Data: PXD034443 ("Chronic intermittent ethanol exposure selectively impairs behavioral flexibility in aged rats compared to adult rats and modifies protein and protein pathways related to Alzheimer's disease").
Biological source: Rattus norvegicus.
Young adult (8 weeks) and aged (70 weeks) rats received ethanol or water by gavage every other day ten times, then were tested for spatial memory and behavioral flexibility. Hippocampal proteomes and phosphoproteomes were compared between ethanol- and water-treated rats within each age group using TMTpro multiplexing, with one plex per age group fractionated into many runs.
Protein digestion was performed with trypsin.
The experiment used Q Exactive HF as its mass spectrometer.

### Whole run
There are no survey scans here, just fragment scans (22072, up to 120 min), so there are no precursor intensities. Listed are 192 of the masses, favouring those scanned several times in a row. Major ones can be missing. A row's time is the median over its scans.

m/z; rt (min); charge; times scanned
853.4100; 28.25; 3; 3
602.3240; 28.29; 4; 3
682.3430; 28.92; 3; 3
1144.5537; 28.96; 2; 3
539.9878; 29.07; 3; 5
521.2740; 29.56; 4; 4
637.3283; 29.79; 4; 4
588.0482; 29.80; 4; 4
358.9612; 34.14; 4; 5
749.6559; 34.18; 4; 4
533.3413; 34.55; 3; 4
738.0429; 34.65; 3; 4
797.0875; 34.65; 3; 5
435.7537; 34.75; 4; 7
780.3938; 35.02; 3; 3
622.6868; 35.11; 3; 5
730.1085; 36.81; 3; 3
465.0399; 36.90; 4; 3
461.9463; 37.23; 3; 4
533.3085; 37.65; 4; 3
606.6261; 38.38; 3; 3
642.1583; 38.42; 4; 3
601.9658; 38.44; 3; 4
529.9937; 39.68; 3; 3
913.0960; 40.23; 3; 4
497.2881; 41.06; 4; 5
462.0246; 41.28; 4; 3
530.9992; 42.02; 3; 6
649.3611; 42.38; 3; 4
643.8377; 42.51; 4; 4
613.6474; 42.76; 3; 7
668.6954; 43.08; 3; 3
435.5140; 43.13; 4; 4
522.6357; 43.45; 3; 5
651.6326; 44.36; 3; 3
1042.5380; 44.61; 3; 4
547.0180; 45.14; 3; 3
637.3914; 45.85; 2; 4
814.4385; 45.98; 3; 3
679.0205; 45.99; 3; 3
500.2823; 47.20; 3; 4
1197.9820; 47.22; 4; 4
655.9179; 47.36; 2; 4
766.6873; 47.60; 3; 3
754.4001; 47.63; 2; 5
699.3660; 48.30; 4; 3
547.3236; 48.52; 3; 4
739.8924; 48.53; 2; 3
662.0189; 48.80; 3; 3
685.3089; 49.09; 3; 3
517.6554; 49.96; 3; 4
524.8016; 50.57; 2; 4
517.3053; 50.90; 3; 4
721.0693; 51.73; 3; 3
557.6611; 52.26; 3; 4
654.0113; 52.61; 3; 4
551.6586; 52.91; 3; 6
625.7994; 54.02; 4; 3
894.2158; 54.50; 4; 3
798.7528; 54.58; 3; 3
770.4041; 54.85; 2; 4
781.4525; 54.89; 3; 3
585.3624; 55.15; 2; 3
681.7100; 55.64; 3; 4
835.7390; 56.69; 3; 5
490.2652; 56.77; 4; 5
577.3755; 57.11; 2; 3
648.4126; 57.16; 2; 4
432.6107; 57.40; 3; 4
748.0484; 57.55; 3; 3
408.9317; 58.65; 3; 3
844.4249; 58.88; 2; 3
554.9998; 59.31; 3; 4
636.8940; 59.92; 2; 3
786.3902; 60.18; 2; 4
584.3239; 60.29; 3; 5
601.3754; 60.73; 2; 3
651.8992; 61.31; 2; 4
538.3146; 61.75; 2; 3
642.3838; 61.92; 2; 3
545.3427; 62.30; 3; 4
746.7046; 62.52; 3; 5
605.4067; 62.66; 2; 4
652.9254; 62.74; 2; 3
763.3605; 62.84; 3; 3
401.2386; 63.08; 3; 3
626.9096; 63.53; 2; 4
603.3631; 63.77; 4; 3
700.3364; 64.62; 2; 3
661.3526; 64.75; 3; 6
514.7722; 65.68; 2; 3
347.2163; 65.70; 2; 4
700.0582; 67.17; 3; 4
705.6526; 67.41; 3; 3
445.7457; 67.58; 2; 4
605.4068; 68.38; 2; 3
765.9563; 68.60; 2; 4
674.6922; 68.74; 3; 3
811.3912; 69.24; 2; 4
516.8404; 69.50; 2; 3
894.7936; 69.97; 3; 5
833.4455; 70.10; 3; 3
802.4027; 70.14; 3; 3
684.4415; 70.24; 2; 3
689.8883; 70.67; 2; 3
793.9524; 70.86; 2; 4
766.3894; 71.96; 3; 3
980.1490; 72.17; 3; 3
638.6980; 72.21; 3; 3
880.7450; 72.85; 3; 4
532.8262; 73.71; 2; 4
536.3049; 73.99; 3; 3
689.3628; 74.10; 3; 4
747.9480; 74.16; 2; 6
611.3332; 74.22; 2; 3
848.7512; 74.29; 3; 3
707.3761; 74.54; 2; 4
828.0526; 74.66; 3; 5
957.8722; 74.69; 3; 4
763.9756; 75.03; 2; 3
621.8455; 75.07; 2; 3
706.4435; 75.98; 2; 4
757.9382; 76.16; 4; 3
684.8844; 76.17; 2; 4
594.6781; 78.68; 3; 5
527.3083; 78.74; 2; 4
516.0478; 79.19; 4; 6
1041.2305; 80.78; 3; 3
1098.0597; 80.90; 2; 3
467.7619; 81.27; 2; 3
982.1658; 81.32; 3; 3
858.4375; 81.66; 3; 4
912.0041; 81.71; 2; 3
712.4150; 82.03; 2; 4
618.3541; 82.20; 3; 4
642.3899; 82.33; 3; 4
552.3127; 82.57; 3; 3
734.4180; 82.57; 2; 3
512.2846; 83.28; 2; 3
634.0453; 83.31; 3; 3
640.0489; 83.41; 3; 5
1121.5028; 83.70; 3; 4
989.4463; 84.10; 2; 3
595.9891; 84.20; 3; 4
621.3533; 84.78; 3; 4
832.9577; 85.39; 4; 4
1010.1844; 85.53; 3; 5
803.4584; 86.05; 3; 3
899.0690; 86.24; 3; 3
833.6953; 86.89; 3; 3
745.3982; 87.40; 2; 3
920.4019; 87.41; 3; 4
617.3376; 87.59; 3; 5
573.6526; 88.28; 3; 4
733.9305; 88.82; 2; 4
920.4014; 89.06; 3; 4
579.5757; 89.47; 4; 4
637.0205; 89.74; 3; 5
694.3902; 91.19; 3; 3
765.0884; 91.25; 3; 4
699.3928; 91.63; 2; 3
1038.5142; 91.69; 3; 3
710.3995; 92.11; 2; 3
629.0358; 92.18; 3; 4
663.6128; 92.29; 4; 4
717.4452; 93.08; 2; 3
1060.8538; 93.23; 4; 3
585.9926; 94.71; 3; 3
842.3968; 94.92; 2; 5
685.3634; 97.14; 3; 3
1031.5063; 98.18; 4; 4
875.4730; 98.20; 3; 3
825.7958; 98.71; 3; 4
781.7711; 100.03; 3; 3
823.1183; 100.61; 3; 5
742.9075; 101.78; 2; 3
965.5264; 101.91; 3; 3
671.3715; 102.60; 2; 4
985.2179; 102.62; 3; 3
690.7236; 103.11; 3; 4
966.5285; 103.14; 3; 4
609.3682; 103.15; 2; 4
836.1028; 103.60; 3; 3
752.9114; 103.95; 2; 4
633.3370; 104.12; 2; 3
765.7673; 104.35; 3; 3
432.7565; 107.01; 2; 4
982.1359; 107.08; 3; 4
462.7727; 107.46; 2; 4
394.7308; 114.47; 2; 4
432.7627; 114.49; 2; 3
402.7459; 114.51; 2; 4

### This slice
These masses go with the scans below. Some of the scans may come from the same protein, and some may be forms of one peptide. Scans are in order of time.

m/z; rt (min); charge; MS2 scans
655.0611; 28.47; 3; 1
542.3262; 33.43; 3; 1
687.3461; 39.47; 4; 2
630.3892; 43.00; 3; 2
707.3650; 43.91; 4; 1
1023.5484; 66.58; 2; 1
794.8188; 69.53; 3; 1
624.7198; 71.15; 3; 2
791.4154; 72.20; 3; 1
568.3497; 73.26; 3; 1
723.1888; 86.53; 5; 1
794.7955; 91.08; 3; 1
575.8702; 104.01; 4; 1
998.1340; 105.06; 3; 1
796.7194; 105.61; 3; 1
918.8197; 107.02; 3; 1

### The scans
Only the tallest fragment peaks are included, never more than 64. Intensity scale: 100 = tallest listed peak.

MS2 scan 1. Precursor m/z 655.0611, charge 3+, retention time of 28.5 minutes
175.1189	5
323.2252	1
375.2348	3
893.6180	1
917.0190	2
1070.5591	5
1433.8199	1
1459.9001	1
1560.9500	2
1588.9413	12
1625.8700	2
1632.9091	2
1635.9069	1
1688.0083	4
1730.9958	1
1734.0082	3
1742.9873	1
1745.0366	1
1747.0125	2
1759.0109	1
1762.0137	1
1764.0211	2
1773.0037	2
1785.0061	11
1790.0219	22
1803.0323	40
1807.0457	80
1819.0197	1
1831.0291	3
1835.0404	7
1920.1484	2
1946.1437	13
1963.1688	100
Top hit: (tmtpro)-K(tmtpro)RPGNQVAEVTR
Confidence: 0.90
Lower-ranked matches: none found
Source protein: Dishevelled associated activator of morphogenesis 2 (Daam2, A0A0G2K988)
Ion assignments: 175.1189 -> y1, 375.2348 -> y3, 1070.5591 -> y10, 893.6180 -> b2, 1459.9001 -> b8, 1588.9413 -> b9, 1688.0083 -> b10, 1560.9500 -> a9, 1963.1688 -> p

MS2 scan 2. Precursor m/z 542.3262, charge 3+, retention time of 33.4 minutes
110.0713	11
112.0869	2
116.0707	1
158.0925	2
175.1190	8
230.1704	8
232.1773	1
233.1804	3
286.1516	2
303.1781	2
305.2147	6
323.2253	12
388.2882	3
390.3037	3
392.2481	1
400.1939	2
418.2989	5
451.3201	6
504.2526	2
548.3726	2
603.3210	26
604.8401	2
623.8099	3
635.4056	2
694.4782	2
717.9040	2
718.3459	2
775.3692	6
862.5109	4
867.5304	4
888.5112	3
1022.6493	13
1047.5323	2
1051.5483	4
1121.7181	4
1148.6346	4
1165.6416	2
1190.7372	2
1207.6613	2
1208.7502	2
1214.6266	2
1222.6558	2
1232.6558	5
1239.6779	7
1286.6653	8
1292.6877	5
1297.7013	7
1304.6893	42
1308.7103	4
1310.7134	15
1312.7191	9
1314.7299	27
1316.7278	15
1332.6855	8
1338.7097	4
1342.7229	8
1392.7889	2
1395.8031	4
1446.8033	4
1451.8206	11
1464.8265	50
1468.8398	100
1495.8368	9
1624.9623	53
Top hit: (tmtpro)-IK(tmtpro)GDVSNQR
Confidence: 0.90
Lower-ranked matches: none found
Source protein: WASH complex subunit 2 (Washc2, Q80X08)
Ion assignments: 175.1190 -> y1, 303.1781 -> y2, 504.2526 -> y4, 603.3210 -> y5, 718.3459 -> y6, 775.3692 -> y7, 1207.6613 -> y8, 418.2989 -> b1, 1022.6493 -> b4, 1121.7181 -> b5, 1208.7502 -> b6, 158.0925 -> y1-NH3, 286.1516 -> y2-NH3, 400.1939 -> y3-NH3, 1190.7372 -> b6-H2O, 390.3037 -> a1, 1624.9623 -> p, 112.0869 -> imm R-NH3, 305.2147 -> tag ion

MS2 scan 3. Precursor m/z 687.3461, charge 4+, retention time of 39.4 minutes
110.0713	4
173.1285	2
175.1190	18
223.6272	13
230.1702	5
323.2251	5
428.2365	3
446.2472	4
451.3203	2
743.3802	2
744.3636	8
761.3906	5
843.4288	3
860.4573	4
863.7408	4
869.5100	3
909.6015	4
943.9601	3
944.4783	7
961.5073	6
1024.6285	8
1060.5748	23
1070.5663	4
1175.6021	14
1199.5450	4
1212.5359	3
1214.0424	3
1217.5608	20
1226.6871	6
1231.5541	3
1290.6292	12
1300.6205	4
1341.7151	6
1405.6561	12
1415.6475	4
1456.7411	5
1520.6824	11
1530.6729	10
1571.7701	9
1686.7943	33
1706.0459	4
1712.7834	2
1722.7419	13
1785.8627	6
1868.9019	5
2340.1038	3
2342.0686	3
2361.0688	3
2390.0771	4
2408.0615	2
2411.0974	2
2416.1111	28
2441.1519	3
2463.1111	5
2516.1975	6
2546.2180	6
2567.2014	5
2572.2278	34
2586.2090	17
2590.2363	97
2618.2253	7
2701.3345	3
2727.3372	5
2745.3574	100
Top hit: (tmtpro)-TAK(tmtpro)DSDDDDDVTVTVDRDR
Confidence: 0.99
Lower-ranked matches: none found
Source protein: Syntaxin-1A (Stx1a, P32851)
Ion assignments: 175.1190 -> y1, 446.2472 -> y3, 223.6272 -> y3 2+, 761.3906 -> y6, 860.4573 -> y7, 961.5073 -> y8, 1060.5748 -> y9, 1175.6021 -> y10, 1290.6292 -> y11, 1405.6561 -> y12, 1520.6824 -> y13, 1722.7419 -> y15, 909.6015 -> b3, 1024.6285 -> b4, 1226.6871 -> b6, 1341.7151 -> b7, 1456.7411 -> b8, 1571.7701 -> b9, 1686.7943 -> b10, 1785.8627 -> b11, 943.9601 -> b12 2+, 428.2365 -> y3-H2O, 743.3802 -> y6-H2O, 744.3636 -> y6-NH3, 843.4288 -> y7-NH3, 944.4783 -> y8-NH3, 1868.9019 -> b12-H2O

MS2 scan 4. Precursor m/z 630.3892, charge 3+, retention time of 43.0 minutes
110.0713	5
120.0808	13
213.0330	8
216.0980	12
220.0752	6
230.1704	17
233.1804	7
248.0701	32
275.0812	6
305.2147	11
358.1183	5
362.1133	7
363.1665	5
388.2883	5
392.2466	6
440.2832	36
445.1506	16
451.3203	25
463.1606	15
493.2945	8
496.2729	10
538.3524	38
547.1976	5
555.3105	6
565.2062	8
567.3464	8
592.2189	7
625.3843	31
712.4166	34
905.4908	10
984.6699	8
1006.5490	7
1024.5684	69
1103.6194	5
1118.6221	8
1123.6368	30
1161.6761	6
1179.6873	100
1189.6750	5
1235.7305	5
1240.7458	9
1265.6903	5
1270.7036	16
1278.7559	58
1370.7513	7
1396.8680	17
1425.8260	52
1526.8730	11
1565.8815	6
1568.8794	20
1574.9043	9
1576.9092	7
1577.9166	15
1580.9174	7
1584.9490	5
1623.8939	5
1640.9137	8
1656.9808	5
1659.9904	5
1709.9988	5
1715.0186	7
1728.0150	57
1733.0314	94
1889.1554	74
Top hit: (tmtpro)-STPLSDTK(tmtpro)K(tmtpro)
Confidence: 0.60
Lower-ranked matches: none found
Ion assignments: 451.3203 -> y1, 984.6699 -> y3, 1396.8680 -> y7, 392.2466 -> b1, 493.2945 -> b2, 905.4908 -> b6, 1889.1554 -> p, 305.2147 -> tag ion

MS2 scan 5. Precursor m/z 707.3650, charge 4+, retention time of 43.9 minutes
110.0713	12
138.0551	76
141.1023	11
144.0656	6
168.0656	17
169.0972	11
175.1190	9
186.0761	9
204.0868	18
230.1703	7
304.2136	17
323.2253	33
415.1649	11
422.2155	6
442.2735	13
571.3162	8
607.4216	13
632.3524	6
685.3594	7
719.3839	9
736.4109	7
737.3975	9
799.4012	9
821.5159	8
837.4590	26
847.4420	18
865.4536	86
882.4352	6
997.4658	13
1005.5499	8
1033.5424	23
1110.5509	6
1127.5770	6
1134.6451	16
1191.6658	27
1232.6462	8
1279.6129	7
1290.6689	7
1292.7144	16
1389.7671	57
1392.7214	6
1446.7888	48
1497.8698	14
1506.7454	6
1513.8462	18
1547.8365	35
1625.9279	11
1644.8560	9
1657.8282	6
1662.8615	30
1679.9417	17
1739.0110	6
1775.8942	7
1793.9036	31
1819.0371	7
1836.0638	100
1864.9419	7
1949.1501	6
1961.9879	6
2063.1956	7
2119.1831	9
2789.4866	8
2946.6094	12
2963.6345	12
Top hit: EGPRPLSQPAMDTGPTGPTDVDK(tmtpro)R
Confidence: 0.99
Lower-ranked matches: none found
Source protein: RCG51505, isoform CRA_a (Palm3, A6IYB5)
Ion assignments: 175.1190 -> y1, 607.4216 -> y2, 304.2136 -> y2 2+, 821.5159 -> y4, 1134.6451 -> y7, 1191.6658 -> y8, 1292.7144 -> y9, 1389.7671 -> y10, 1446.7888 -> y11, 1547.8365 -> y12, 1662.8615 -> y13, 1793.9036 -> y14, 1864.9419 -> y15, 1961.9879 -> y16, 737.3975 -> b7, 865.4536 -> b8, 1033.5424 -> b10, 1279.6129 -> b12, 1644.8560 -> y13-H2O, 1775.8942 -> y14-H2O, 422.2155 -> b4-H2O, 632.3524 -> b6-H2O, 719.3839 -> b7-H2O, 847.4420 -> b8-H2O, 837.4590 -> a8, 1005.5499 -> a10, 141.1023 -> int(PA-CO), 169.0972 -> int(PA), 415.1649 -> int(PAMD)

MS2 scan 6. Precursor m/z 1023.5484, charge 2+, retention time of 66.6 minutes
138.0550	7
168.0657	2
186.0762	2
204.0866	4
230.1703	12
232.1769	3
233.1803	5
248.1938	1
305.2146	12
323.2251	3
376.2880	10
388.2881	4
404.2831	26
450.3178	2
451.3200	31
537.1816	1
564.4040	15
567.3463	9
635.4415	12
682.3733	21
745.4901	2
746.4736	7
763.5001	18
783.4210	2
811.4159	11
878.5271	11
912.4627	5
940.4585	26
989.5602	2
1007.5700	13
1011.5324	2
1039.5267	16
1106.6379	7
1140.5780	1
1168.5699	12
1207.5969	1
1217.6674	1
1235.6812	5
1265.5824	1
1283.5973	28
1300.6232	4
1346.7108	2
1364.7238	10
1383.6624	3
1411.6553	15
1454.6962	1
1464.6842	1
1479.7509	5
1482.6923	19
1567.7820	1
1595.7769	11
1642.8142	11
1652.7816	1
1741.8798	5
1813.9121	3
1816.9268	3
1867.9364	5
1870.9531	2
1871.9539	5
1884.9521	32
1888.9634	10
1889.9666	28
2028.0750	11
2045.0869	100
Top hit: (tmtpro)-VYDEEVEDQALK(tmtpro)
Confidence: 0.99
Lower-ranked matches: none found
Source protein: WASH complex subunit 2 (Washc2, Q80X08)
Ion assignments: 451.3200 -> y1, 564.4040 -> y2, 635.4415 -> y3, 763.5001 -> y4, 878.5271 -> y5, 1007.5700 -> y6, 1106.6379 -> y7, 1235.6812 -> y8, 1364.7238 -> y9, 1479.7509 -> y10, 1642.8142 -> y11, 404.2831 -> b1, 567.3463 -> b2, 682.3733 -> b3, 811.4159 -> b4, 940.4585 -> b5, 1039.5267 -> b6, 1168.5699 -> b7, 1283.5973 -> b8, 1411.6553 -> b9, 1482.6923 -> b10, 1595.7769 -> b11, 745.4901 -> y4-H2O, 746.4736 -> y4-NH3, 989.5602 -> y6-H2O, 1217.6674 -> y8-H2O, 1346.7108 -> y9-H2O, 1265.5824 -> b8-H2O, 1464.6842 -> b10-H2O, 376.2880 -> a1, 783.4210 -> a4, 912.4627 -> a5, 1011.5324 -> a6, 1140.5780 -> a7, 1383.6624 -> a9, 1454.6962 -> a10, 1567.7820 -> a11, 537.1816 -> int(YDEE), 305.2146 -> tag ion

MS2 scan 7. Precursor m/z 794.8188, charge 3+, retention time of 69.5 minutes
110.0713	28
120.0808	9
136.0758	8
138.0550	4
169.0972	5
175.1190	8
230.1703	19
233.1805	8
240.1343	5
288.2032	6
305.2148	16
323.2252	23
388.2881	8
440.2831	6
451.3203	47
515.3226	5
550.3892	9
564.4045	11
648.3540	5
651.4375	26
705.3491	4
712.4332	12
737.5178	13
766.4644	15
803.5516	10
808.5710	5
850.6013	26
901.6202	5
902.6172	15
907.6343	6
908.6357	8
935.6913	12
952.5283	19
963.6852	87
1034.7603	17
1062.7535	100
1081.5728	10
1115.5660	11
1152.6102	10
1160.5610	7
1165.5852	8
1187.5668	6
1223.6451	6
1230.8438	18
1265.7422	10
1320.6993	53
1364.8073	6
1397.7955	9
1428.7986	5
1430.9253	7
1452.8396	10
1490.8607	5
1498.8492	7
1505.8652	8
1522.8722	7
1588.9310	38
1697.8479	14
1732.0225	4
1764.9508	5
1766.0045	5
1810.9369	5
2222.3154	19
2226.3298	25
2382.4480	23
Top hit: (tmtpro)-K(tmtpro)LLVPAAEGEDSLK(tmtpro)
Confidence: 0.99
Lower-ranked matches: none found
Source protein: KH domain-containing RNA-binding protein QKI (Qki, F1LMH5)
Ion assignments: 451.3203 -> y1, 564.4045 -> y2, 651.4375 -> y3, 766.4644 -> y4, 952.5283 -> y6, 1081.5728 -> y7, 1152.6102 -> y8, 1223.6451 -> y9, 1320.6993 -> y10, 737.5178 -> b1, 850.6013 -> b2, 963.6852 -> b3, 1062.7535 -> b4, 1230.8438 -> b6, 1430.9253 -> b8, 1732.0225 -> b11, 935.6913 -> a3, 1034.7603 -> a4, 2382.4480 -> p, 169.0972 -> int(PA), 240.1343 -> int(PAA), 305.2148 -> tag ion

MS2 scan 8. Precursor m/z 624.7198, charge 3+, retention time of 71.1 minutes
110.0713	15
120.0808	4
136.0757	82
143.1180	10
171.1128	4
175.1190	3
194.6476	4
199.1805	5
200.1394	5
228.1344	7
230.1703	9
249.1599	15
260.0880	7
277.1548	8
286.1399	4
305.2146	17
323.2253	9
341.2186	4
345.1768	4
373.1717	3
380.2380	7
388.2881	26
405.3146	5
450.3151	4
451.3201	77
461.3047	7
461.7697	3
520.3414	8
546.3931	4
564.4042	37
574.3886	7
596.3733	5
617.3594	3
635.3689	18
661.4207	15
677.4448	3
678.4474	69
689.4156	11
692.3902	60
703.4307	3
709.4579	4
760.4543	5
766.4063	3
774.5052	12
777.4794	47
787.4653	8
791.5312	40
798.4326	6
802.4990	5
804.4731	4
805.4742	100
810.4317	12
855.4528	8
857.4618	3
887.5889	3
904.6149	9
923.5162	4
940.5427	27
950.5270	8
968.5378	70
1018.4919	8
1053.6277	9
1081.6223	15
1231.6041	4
Top hit: K(tmtpro)SDGIYIINLK(tmtpro)
Confidence: 0.85
Lower-ranked matches: (tmtpro)-KSDGIYIINLK(tmtpro) (confidence 0.10)
The doubt is over which residue is modified.
Source protein: Small ribosomal subunit protein uS2 (Rpsa, P38983)
Ion assignments for the first candidate: 451.3201 -> y1, 564.4042 -> y2, 678.4474 -> y3, 791.5312 -> y4, 904.6149 -> y5, 520.3414 -> b2, 635.3689 -> b3, 692.3902 -> b4, 805.4742 -> b5, 968.5378 -> b6, 1081.6223 -> b7, 546.3931 -> y2-H2O, 661.4207 -> y3-NH3, 774.5052 -> y4-NH3, 887.5889 -> y5-NH3, 617.3594 -> b3-H2O, 787.4653 -> b5-H2O, 950.5270 -> b6-H2O, 405.3146 -> a1, 777.4794 -> a5, 940.5427 -> a6, 1053.6277 -> a7, 143.1180 -> int(GI-CO), 171.1128 -> int(GI), 200.1394 -> int(IN-CO), 228.1344 -> int(IN), 249.1599 -> int(IY-CO), 260.0880 -> int(SDG), 277.1548 -> int(IY), 286.1399 -> int(DGI), 341.2186 -> int(IIN), 373.1717 -> int(SDGI), 136.0757 -> imm Y, 305.2146 -> tag ion

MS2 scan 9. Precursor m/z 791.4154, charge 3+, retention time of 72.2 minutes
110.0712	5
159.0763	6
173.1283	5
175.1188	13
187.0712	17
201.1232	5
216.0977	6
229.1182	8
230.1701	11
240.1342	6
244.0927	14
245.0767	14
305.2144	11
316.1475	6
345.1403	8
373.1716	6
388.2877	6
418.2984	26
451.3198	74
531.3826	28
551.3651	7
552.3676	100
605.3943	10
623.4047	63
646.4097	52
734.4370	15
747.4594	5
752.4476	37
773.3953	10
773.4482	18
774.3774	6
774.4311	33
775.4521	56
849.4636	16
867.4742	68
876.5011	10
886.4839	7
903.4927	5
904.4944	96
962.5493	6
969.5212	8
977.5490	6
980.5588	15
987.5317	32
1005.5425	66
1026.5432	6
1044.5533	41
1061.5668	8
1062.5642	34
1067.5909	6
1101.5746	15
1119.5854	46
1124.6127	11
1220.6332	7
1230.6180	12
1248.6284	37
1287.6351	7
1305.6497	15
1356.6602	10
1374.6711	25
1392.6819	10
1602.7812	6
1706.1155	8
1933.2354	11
Top hit: (tmtpro)-LLDEETGGEGSLDEATK(tmtpro)
Confidence: 0.99
Lower-ranked matches: none found
Source protein: RCG51505, isoform CRA_a (Palm3, A6IYB5)
Ion assignments: 451.3198 -> y1, 552.3676 -> y2, 623.4047 -> y3, 752.4476 -> y4, 867.4742 -> y5, 980.5588 -> y6, 1067.5909 -> y7, 1124.6127 -> y8, 418.2984 -> b1, 531.3826 -> b2, 646.4097 -> b3, 775.4521 -> b4, 904.4944 -> b5, 1005.5425 -> b6, 1062.5642 -> b7, 1119.5854 -> b8, 1248.6284 -> b9, 1305.6497 -> b10, 1392.6819 -> b11, 605.3943 -> y3-H2O, 734.4370 -> y4-H2O, 849.4636 -> y5-H2O, 962.5493 -> y6-H2O, 886.4839 -> b5-H2O, 987.5317 -> b6-H2O, 1044.5533 -> b7-H2O, 1101.5746 -> b8-H2O, 1230.6180 -> b9-H2O, 1287.6351 -> b10-H2O, 1374.6711 -> b11-H2O, 1602.7812 -> b13-H2O, 747.4594 -> a4, 876.5011 -> a5, 977.5490 -> a6, 1220.6332 -> a9, 159.0763 -> int(TG), 173.1283 -> int(SL-CO), 187.0712 -> int(GE), 201.1232 -> int(SL), 216.0977 -> int(TGG), 229.1182 -> int(LD), 244.0927 -> int(GGE), 245.0767 -> int(DE), 316.1475 -> int(SLD), 345.1403 -> int(ETGG), 373.1716 -> int(GSLD), 305.2144 -> tag ion

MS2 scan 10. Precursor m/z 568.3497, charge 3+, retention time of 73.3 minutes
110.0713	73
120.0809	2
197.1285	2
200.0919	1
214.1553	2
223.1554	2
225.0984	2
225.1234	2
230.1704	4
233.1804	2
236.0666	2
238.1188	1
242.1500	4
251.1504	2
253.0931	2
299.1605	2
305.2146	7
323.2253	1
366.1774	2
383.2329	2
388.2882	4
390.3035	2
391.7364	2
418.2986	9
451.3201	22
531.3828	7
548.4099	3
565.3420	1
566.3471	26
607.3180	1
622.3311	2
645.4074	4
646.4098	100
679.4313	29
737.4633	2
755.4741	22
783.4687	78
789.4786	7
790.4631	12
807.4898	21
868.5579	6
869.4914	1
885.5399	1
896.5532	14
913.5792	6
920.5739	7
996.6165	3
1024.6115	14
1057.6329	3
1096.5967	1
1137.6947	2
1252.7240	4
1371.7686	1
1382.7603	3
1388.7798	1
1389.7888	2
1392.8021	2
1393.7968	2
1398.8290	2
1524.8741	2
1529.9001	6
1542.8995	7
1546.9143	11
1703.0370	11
Top hit: (tmtpro)-LLDHLQLDK(tmtpro)
Confidence: 0.99
Lower-ranked matches: none found
Source protein: Maspardin (Spg21, Q5XIC4)
Ion assignments: 451.3201 -> y1, 566.3471 -> y2, 679.4313 -> y3, 807.4898 -> y4, 920.5739 -> y5, 1057.6329 -> y6, 418.2986 -> b1, 531.3828 -> b2, 646.4098 -> b3, 783.4687 -> b4, 896.5532 -> b5, 1024.6115 -> b6, 1137.6947 -> b7, 1252.7240 -> b8, 789.4786 -> y4-H2O, 790.4631 -> y4-NH3, 383.2329 -> b4-H2O 2+, 390.3035 -> a1, 755.4741 -> a4, 868.5579 -> a5, 996.6165 -> a6, 1703.0370 -> p, 214.1553 -> int(LQ-CO), 223.1554 -> int(HL-CO), 225.0984 -> int(DH-CO), 242.1500 -> int(LQ), 251.1504 -> int(HL), 253.0931 -> int(DH), 366.1774 -> int(LDH), 110.0713 -> imm H, 305.2146 -> tag ion

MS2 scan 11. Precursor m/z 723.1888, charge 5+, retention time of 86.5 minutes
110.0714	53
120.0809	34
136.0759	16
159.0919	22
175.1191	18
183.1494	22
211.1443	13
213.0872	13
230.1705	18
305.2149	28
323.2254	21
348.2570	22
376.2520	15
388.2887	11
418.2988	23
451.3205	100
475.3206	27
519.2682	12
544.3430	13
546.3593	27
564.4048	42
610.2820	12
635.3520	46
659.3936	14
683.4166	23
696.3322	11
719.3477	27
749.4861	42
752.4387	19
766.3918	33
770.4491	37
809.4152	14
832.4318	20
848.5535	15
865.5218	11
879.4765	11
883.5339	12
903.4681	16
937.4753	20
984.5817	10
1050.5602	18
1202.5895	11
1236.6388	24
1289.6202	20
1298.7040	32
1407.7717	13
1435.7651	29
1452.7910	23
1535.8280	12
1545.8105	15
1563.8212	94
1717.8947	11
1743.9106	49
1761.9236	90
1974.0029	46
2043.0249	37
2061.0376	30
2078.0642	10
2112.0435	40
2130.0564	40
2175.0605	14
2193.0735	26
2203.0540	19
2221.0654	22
Top hit: (tmtpro)-IQHSITAQDHQPTPDSC(cam)IISMVVGQLK(tmtpro)
Confidence: 0.99
Lower-ranked matches: none found
Source protein: Nuclear transport factor 2 (Nutf2, P61972)
Ion assignments: 451.3205 -> y1, 564.4048 -> y2, 749.4861 -> y4, 848.5535 -> y5, 418.2988 -> b1, 546.3593 -> b2, 683.4166 -> b3, 770.4491 -> b4, 883.5339 -> b5, 984.5817 -> b6, 1298.7040 -> b9, 1435.7651 -> b10, 1563.8212 -> b11, 1761.9236 -> b13, 1974.0029 -> b15, 2061.0376 -> b16, 2221.0654 -> b17, 752.4387 -> b4-H2O, 865.5218 -> b5-H2O, 1545.8105 -> b11-H2O, 1743.9106 -> b13-H2O, 2043.0249 -> b16-H2O, 2203.0540 -> b17-H2O, 1407.7717 -> a10, 1535.8280 -> a11, 2193.0735 -> a17, 213.0872 -> int(PD), 110.0714 -> imm H, 305.2149 -> tag ion

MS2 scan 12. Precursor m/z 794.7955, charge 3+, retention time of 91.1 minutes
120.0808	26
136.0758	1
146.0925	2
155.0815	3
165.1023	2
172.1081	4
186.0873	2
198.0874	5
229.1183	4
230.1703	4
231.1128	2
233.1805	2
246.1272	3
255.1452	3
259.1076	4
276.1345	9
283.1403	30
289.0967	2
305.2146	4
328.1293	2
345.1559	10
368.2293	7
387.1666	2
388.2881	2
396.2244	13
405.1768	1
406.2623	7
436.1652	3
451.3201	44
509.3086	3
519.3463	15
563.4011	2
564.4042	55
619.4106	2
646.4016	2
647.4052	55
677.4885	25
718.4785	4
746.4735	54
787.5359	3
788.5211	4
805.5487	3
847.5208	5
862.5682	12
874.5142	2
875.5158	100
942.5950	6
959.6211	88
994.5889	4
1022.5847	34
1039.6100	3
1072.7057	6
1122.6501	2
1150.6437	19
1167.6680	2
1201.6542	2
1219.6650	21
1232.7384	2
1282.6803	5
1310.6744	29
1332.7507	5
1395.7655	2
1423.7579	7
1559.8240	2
Top hit: (tmtpro)-TIQVEFQC(cam)LPGQIIK(tmtpro)
Confidence: 0.99
Lower-ranked matches: none found
Source protein: CCN family member 3 (Ccn3, Q9QZQ5)
Ion assignments: 451.3201 -> y1, 564.4042 -> y2, 677.4885 -> y3, 805.5487 -> y4, 862.5682 -> y5, 959.6211 -> y6, 1072.7057 -> y7, 1232.7384 -> y8, 406.2623 -> b1, 519.3463 -> b2, 647.4052 -> b3, 746.4735 -> b4, 875.5158 -> b5, 1022.5847 -> b6, 1150.6437 -> b7, 1310.6744 -> b8, 1423.7579 -> b9, 787.5359 -> y4-H2O, 788.5211 -> y4-NH3, 942.5950 -> y6-NH3, 1559.8240 -> b11-H2O, 619.4106 -> a3, 718.4785 -> a4, 847.5208 -> a5, 994.5889 -> a6, 1122.6501 -> a7, 1282.6803 -> a8, 1395.7655 -> a9, 155.0815 -> int(PG), 186.0873 -> int(GQ), 229.1183 -> int(VE), 276.1345 -> int(FQ), 283.1403 -> int(PGQ), 289.0967 -> int(QC(cam)), 387.1666 -> int(EFQ-H2O), 396.2244 -> int(LPGQ), 405.1768 -> int(EFQ), 436.1652 -> int(FQC(cam)), 509.3086 -> int(PGQII), 120.0808 -> imm F, 305.2146 -> tag ion

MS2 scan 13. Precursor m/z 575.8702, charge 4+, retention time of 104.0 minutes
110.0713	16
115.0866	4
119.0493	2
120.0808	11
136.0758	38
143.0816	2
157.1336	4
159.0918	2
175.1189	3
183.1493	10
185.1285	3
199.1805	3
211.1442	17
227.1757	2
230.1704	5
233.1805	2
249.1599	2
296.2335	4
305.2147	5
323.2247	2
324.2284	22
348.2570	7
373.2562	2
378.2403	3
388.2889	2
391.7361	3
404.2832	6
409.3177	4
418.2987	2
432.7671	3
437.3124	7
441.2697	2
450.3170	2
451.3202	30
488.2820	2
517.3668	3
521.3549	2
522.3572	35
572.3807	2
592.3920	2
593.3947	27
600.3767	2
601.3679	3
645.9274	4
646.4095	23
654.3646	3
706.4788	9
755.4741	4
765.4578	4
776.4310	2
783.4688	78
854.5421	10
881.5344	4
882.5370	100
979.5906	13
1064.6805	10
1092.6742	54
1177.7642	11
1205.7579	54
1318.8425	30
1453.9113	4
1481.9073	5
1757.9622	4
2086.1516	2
Top hit: (tmtpro)-VLEHVPLLLYILAAK(tmtpro)
Confidence: 0.99
Lower-ranked matches: none found
Source protein: Small integral membrane protein 11 (Smim11, F7FM47)
Ion assignments: 451.3202 -> y1, 522.3572 -> y2, 593.3947 -> y3, 706.4788 -> y4, 404.2832 -> b1, 517.3668 -> b2, 646.4095 -> b3, 783.4688 -> b4, 882.5370 -> b5, 979.5906 -> b6, 1092.6742 -> b7, 1205.7579 -> b8, 1318.8425 -> b9, 1481.9073 -> b10, 854.5421 -> b12 2+, 765.4578 -> b4-H2O, 432.7671 -> b5-H2O 2+, 755.4741 -> a4, 1064.6805 -> a7, 1177.7642 -> a8, 1453.9113 -> a10, 115.0866 -> int(AA-CO), 143.0816 -> int(AA), 157.1336 -> int(LA-CO), 183.1493 -> int(PL-CO), 185.1285 -> int(LA), 199.1805 -> int(LL-CO), 211.1442 -> int(PL), 227.1757 -> int(LL), 324.2284 -> int(PLL), 437.3124 -> int(PLLL), 600.3767 -> int(PLLLY), 110.0713 -> imm H, 136.0758 -> imm Y, 305.2147 -> tag ion

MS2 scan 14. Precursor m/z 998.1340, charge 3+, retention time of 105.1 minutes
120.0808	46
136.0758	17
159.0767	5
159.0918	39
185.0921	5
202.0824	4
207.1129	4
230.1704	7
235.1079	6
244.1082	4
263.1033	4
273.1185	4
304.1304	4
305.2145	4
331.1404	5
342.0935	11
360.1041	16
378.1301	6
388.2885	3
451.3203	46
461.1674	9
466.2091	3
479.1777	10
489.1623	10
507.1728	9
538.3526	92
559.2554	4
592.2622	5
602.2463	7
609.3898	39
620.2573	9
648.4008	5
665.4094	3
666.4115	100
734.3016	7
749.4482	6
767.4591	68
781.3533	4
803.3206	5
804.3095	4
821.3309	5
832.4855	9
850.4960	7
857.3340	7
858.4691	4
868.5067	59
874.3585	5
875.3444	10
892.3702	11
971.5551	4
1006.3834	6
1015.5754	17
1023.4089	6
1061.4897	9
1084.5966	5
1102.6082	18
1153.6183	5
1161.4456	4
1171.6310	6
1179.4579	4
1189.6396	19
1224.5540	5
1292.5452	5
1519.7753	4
Top hit: EDDFLNSAMSSLYSGWSSFTTGASK(tmtpro)
Confidence: 0.99
Lower-ranked matches: none found
Source protein: ADP-ribosylation factor GTPase-activating protein 1 (Arfgap1, Q62848)
Ion assignments: 451.3203 -> y1, 538.3526 -> y2, 609.3898 -> y3, 666.4115 -> y4, 767.4591 -> y5, 868.5067 -> y6, 1015.5754 -> y7, 1102.6082 -> y8, 1189.6396 -> y9, 1519.7753 -> y12, 360.1041 -> b3, 507.1728 -> b4, 620.2573 -> b5, 734.3016 -> b6, 821.3309 -> b7, 892.3702 -> b8, 1023.4089 -> b9, 648.4008 -> y4-H2O, 749.4482 -> y5-H2O, 850.4960 -> y6-H2O, 1084.5966 -> y8-H2O, 1171.6310 -> y9-H2O, 342.0935 -> b3-H2O, 489.1623 -> b4-H2O, 602.2463 -> b5-H2O, 803.3206 -> b7-H2O, 804.3095 -> b7-NH3, 874.3585 -> b8-H2O, 875.3444 -> b8-NH3, 1006.3834 -> b9-NH3, 1179.4579 -> b11-H2O, 1292.5452 -> b12-H2O, 479.1777 -> a4, 592.2622 -> a5, 159.0767 -> int(SA), 202.0824 -> int(NS), 207.1129 -> int(SF-CO), 235.1079 -> int(SF), 244.1082 -> int(GW), 263.1033 -> int(DF), 273.1185 -> int(NSA), 331.1404 -> int(SGW), 378.1301 -> int(DDF), 120.0808 -> imm F, 136.0758 -> imm Y, 159.0918 -> imm W, 305.2145 -> tag ion

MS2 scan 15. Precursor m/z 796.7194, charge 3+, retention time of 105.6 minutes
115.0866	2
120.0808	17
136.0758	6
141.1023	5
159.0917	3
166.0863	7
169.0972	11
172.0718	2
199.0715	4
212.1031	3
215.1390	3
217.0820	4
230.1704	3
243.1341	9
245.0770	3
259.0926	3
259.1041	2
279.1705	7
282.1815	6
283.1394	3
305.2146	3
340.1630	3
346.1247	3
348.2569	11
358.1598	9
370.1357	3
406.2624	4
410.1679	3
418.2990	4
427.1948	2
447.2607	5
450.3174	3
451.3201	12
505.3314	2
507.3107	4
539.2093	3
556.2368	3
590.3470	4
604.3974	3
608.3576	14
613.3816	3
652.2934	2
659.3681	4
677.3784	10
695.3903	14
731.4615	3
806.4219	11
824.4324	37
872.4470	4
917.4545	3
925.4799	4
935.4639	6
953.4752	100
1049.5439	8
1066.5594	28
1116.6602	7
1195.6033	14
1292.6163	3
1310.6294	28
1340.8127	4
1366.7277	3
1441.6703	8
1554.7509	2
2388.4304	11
Top hit: (tmtpro)-TTTSEELEDMLESGNPAIF
Confidence: 0.99
Lower-ranked matches: none found
Source protein: Syntaxin-1A (Stx1a, P32851)
Ion assignments: 166.0863 -> y1, 279.1705 -> y2, 447.2607 -> y4, 406.2624 -> b1, 507.3107 -> b2, 608.3576 -> b3, 695.3903 -> b4, 824.4324 -> b5, 953.4752 -> b6, 1066.5594 -> b7, 1195.6033 -> b8, 1310.6294 -> b9, 1441.6703 -> b10, 1554.7509 -> b11, 590.3470 -> b3-H2O, 677.3784 -> b4-H2O, 806.4219 -> b5-H2O, 935.4639 -> b6-H2O, 1292.6163 -> b9-H2O, 925.4799 -> a6, 141.1023 -> int(PA-CO), 169.0972 -> int(PA), 172.0718 -> int(GN), 199.0715 -> int(SE-H2O), 212.1031 -> int(NP), 215.1390 -> int(EL-CO), 217.0820 -> int(SE), 243.1341 -> int(EL), 245.0770 -> int(ED), 259.0926 -> int(EE), 259.1041 -> int(SGN), 282.1815 -> int(PAI), 283.1394 -> int(NPA), 340.1630 -> int(GNPA), 346.1247 -> int(SEE), 358.1598 -> int(LED), 120.0808 -> imm F, 305.2146 -> tag ion

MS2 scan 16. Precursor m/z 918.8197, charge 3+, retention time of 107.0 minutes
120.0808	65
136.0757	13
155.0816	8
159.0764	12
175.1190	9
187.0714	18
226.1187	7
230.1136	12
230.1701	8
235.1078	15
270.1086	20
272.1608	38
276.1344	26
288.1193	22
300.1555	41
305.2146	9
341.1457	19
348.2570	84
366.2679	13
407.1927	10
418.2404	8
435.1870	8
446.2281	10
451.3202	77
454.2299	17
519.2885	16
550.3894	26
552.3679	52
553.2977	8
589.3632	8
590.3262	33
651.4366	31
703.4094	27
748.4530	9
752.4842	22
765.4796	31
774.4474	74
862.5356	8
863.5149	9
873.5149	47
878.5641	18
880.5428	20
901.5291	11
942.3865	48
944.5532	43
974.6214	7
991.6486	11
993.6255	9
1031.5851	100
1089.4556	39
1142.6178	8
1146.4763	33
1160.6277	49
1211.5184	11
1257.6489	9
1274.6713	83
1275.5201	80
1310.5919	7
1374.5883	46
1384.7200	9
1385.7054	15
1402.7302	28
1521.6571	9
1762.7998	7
Top hit: (tmtpro)-MEM(ox)DDFGEVFQIILNTVK(tmtpro) picked at isotope +1
Confidence: 0.65
Lower-ranked matches: (tmtpro)-M(ox)EMDDFGEVFQIILNTVK(tmtpro) picked at isotope +1 (confidence 0.35)
The doubt is over which residue is modified.
Source protein: Protein diaphanous homolog 1 (Diaph1, F1M775)
Ion assignments for the first candidate: 451.3202 -> y1, 550.3894 -> y2, 651.4366 -> y3, 765.4796 -> y4, 878.5641 -> y5, 991.6486 -> y6, 942.3865 -> b5, 1089.4556 -> b6, 1146.4763 -> b7, 1275.5201 -> b8, 1374.5883 -> b9, 1521.6571 -> b10, 1762.7998 -> b12, 748.4530 -> y4-NH3, 974.6214 -> y6-NH3, 1211.5184 -> b8-CH4SO, 1310.5919 -> b9-CH4SO, 120.0808 -> imm F, 305.2146 -> tag ion

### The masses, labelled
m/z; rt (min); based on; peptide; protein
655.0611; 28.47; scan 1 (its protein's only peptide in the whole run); (tmtpro)-K(tmtpro)RPGNQVAEVTR; Daam2 (rests on one peptide)
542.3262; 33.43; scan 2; (tmtpro)-IK(tmtpro)GDVSNQR; Washc2
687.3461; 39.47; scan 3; (tmtpro)-TAK(tmtpro)DSDDDDDVTVTVDRDR; Stx1a
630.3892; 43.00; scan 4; (tmtpro)-STPLSDTK(tmtpro)K(tmtpro) (uncertain); -
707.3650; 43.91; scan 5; EGPRPLSQPAMDTGPTGPTDVDK(tmtpro)R; Palm3
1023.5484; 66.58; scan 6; (tmtpro)-VYDEEVEDQALK(tmtpro); Washc2
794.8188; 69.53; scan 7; (tmtpro)-K(tmtpro)LLVPAAEGEDSLK(tmtpro); Qki
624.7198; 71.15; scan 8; K(tmtpro)SDGIYIINLK(tmtpro) (site uncertain); Rpsa
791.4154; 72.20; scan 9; (tmtpro)-LLDEETGGEGSLDEATK(tmtpro); Palm3
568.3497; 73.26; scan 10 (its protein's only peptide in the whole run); (tmtpro)-LLDHLQLDK(tmtpro); Spg21 (rests on one peptide)
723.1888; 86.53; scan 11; (tmtpro)-IQHSITAQDHQPTPDSC(cam)IISMVVGQLK(tmtpro); Nutf2
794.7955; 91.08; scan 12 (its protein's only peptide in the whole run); (tmtpro)-TIQVEFQC(cam)LPGQIIK(tmtpro); Ccn3 (rests on one peptide)
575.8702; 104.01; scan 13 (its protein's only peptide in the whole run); (tmtpro)-VLEHVPLLLYILAAK(tmtpro); Smim11 (rests on one peptide)
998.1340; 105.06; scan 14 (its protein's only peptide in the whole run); EDDFLNSAMSSLYSGWSSFTTGASK(tmtpro); Arfgap1 (rests on one peptide)
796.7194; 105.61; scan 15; (tmtpro)-TTTSEELEDMLESGNPAIF; Stx1a
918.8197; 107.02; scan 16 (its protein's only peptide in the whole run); (tmtpro)-MEM(ox)DDFGEVFQIILNTVK(tmtpro) picked at isotope +1 (site uncertain); Diaph1 (rests on one peptide)

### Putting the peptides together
- Scans 2 and 6: 2 peptides of WASH complex subunit 2 (Washc2, Q80X08). These scans cover residues 98-109 and 292-300 of its 1328 residues.
- Scans 3 and 15: 2 peptides of Syntaxin-1A (Stx1a, P32851). These scans cover residues 10-28 and 159-177 of its 288 residues.
- Scans 5 and 9: 2 peptides of RCG51505, isoform CRA_a (Palm3, A6IYB5). These scans cover residues 133-156 and 554-570 of its 733 residues.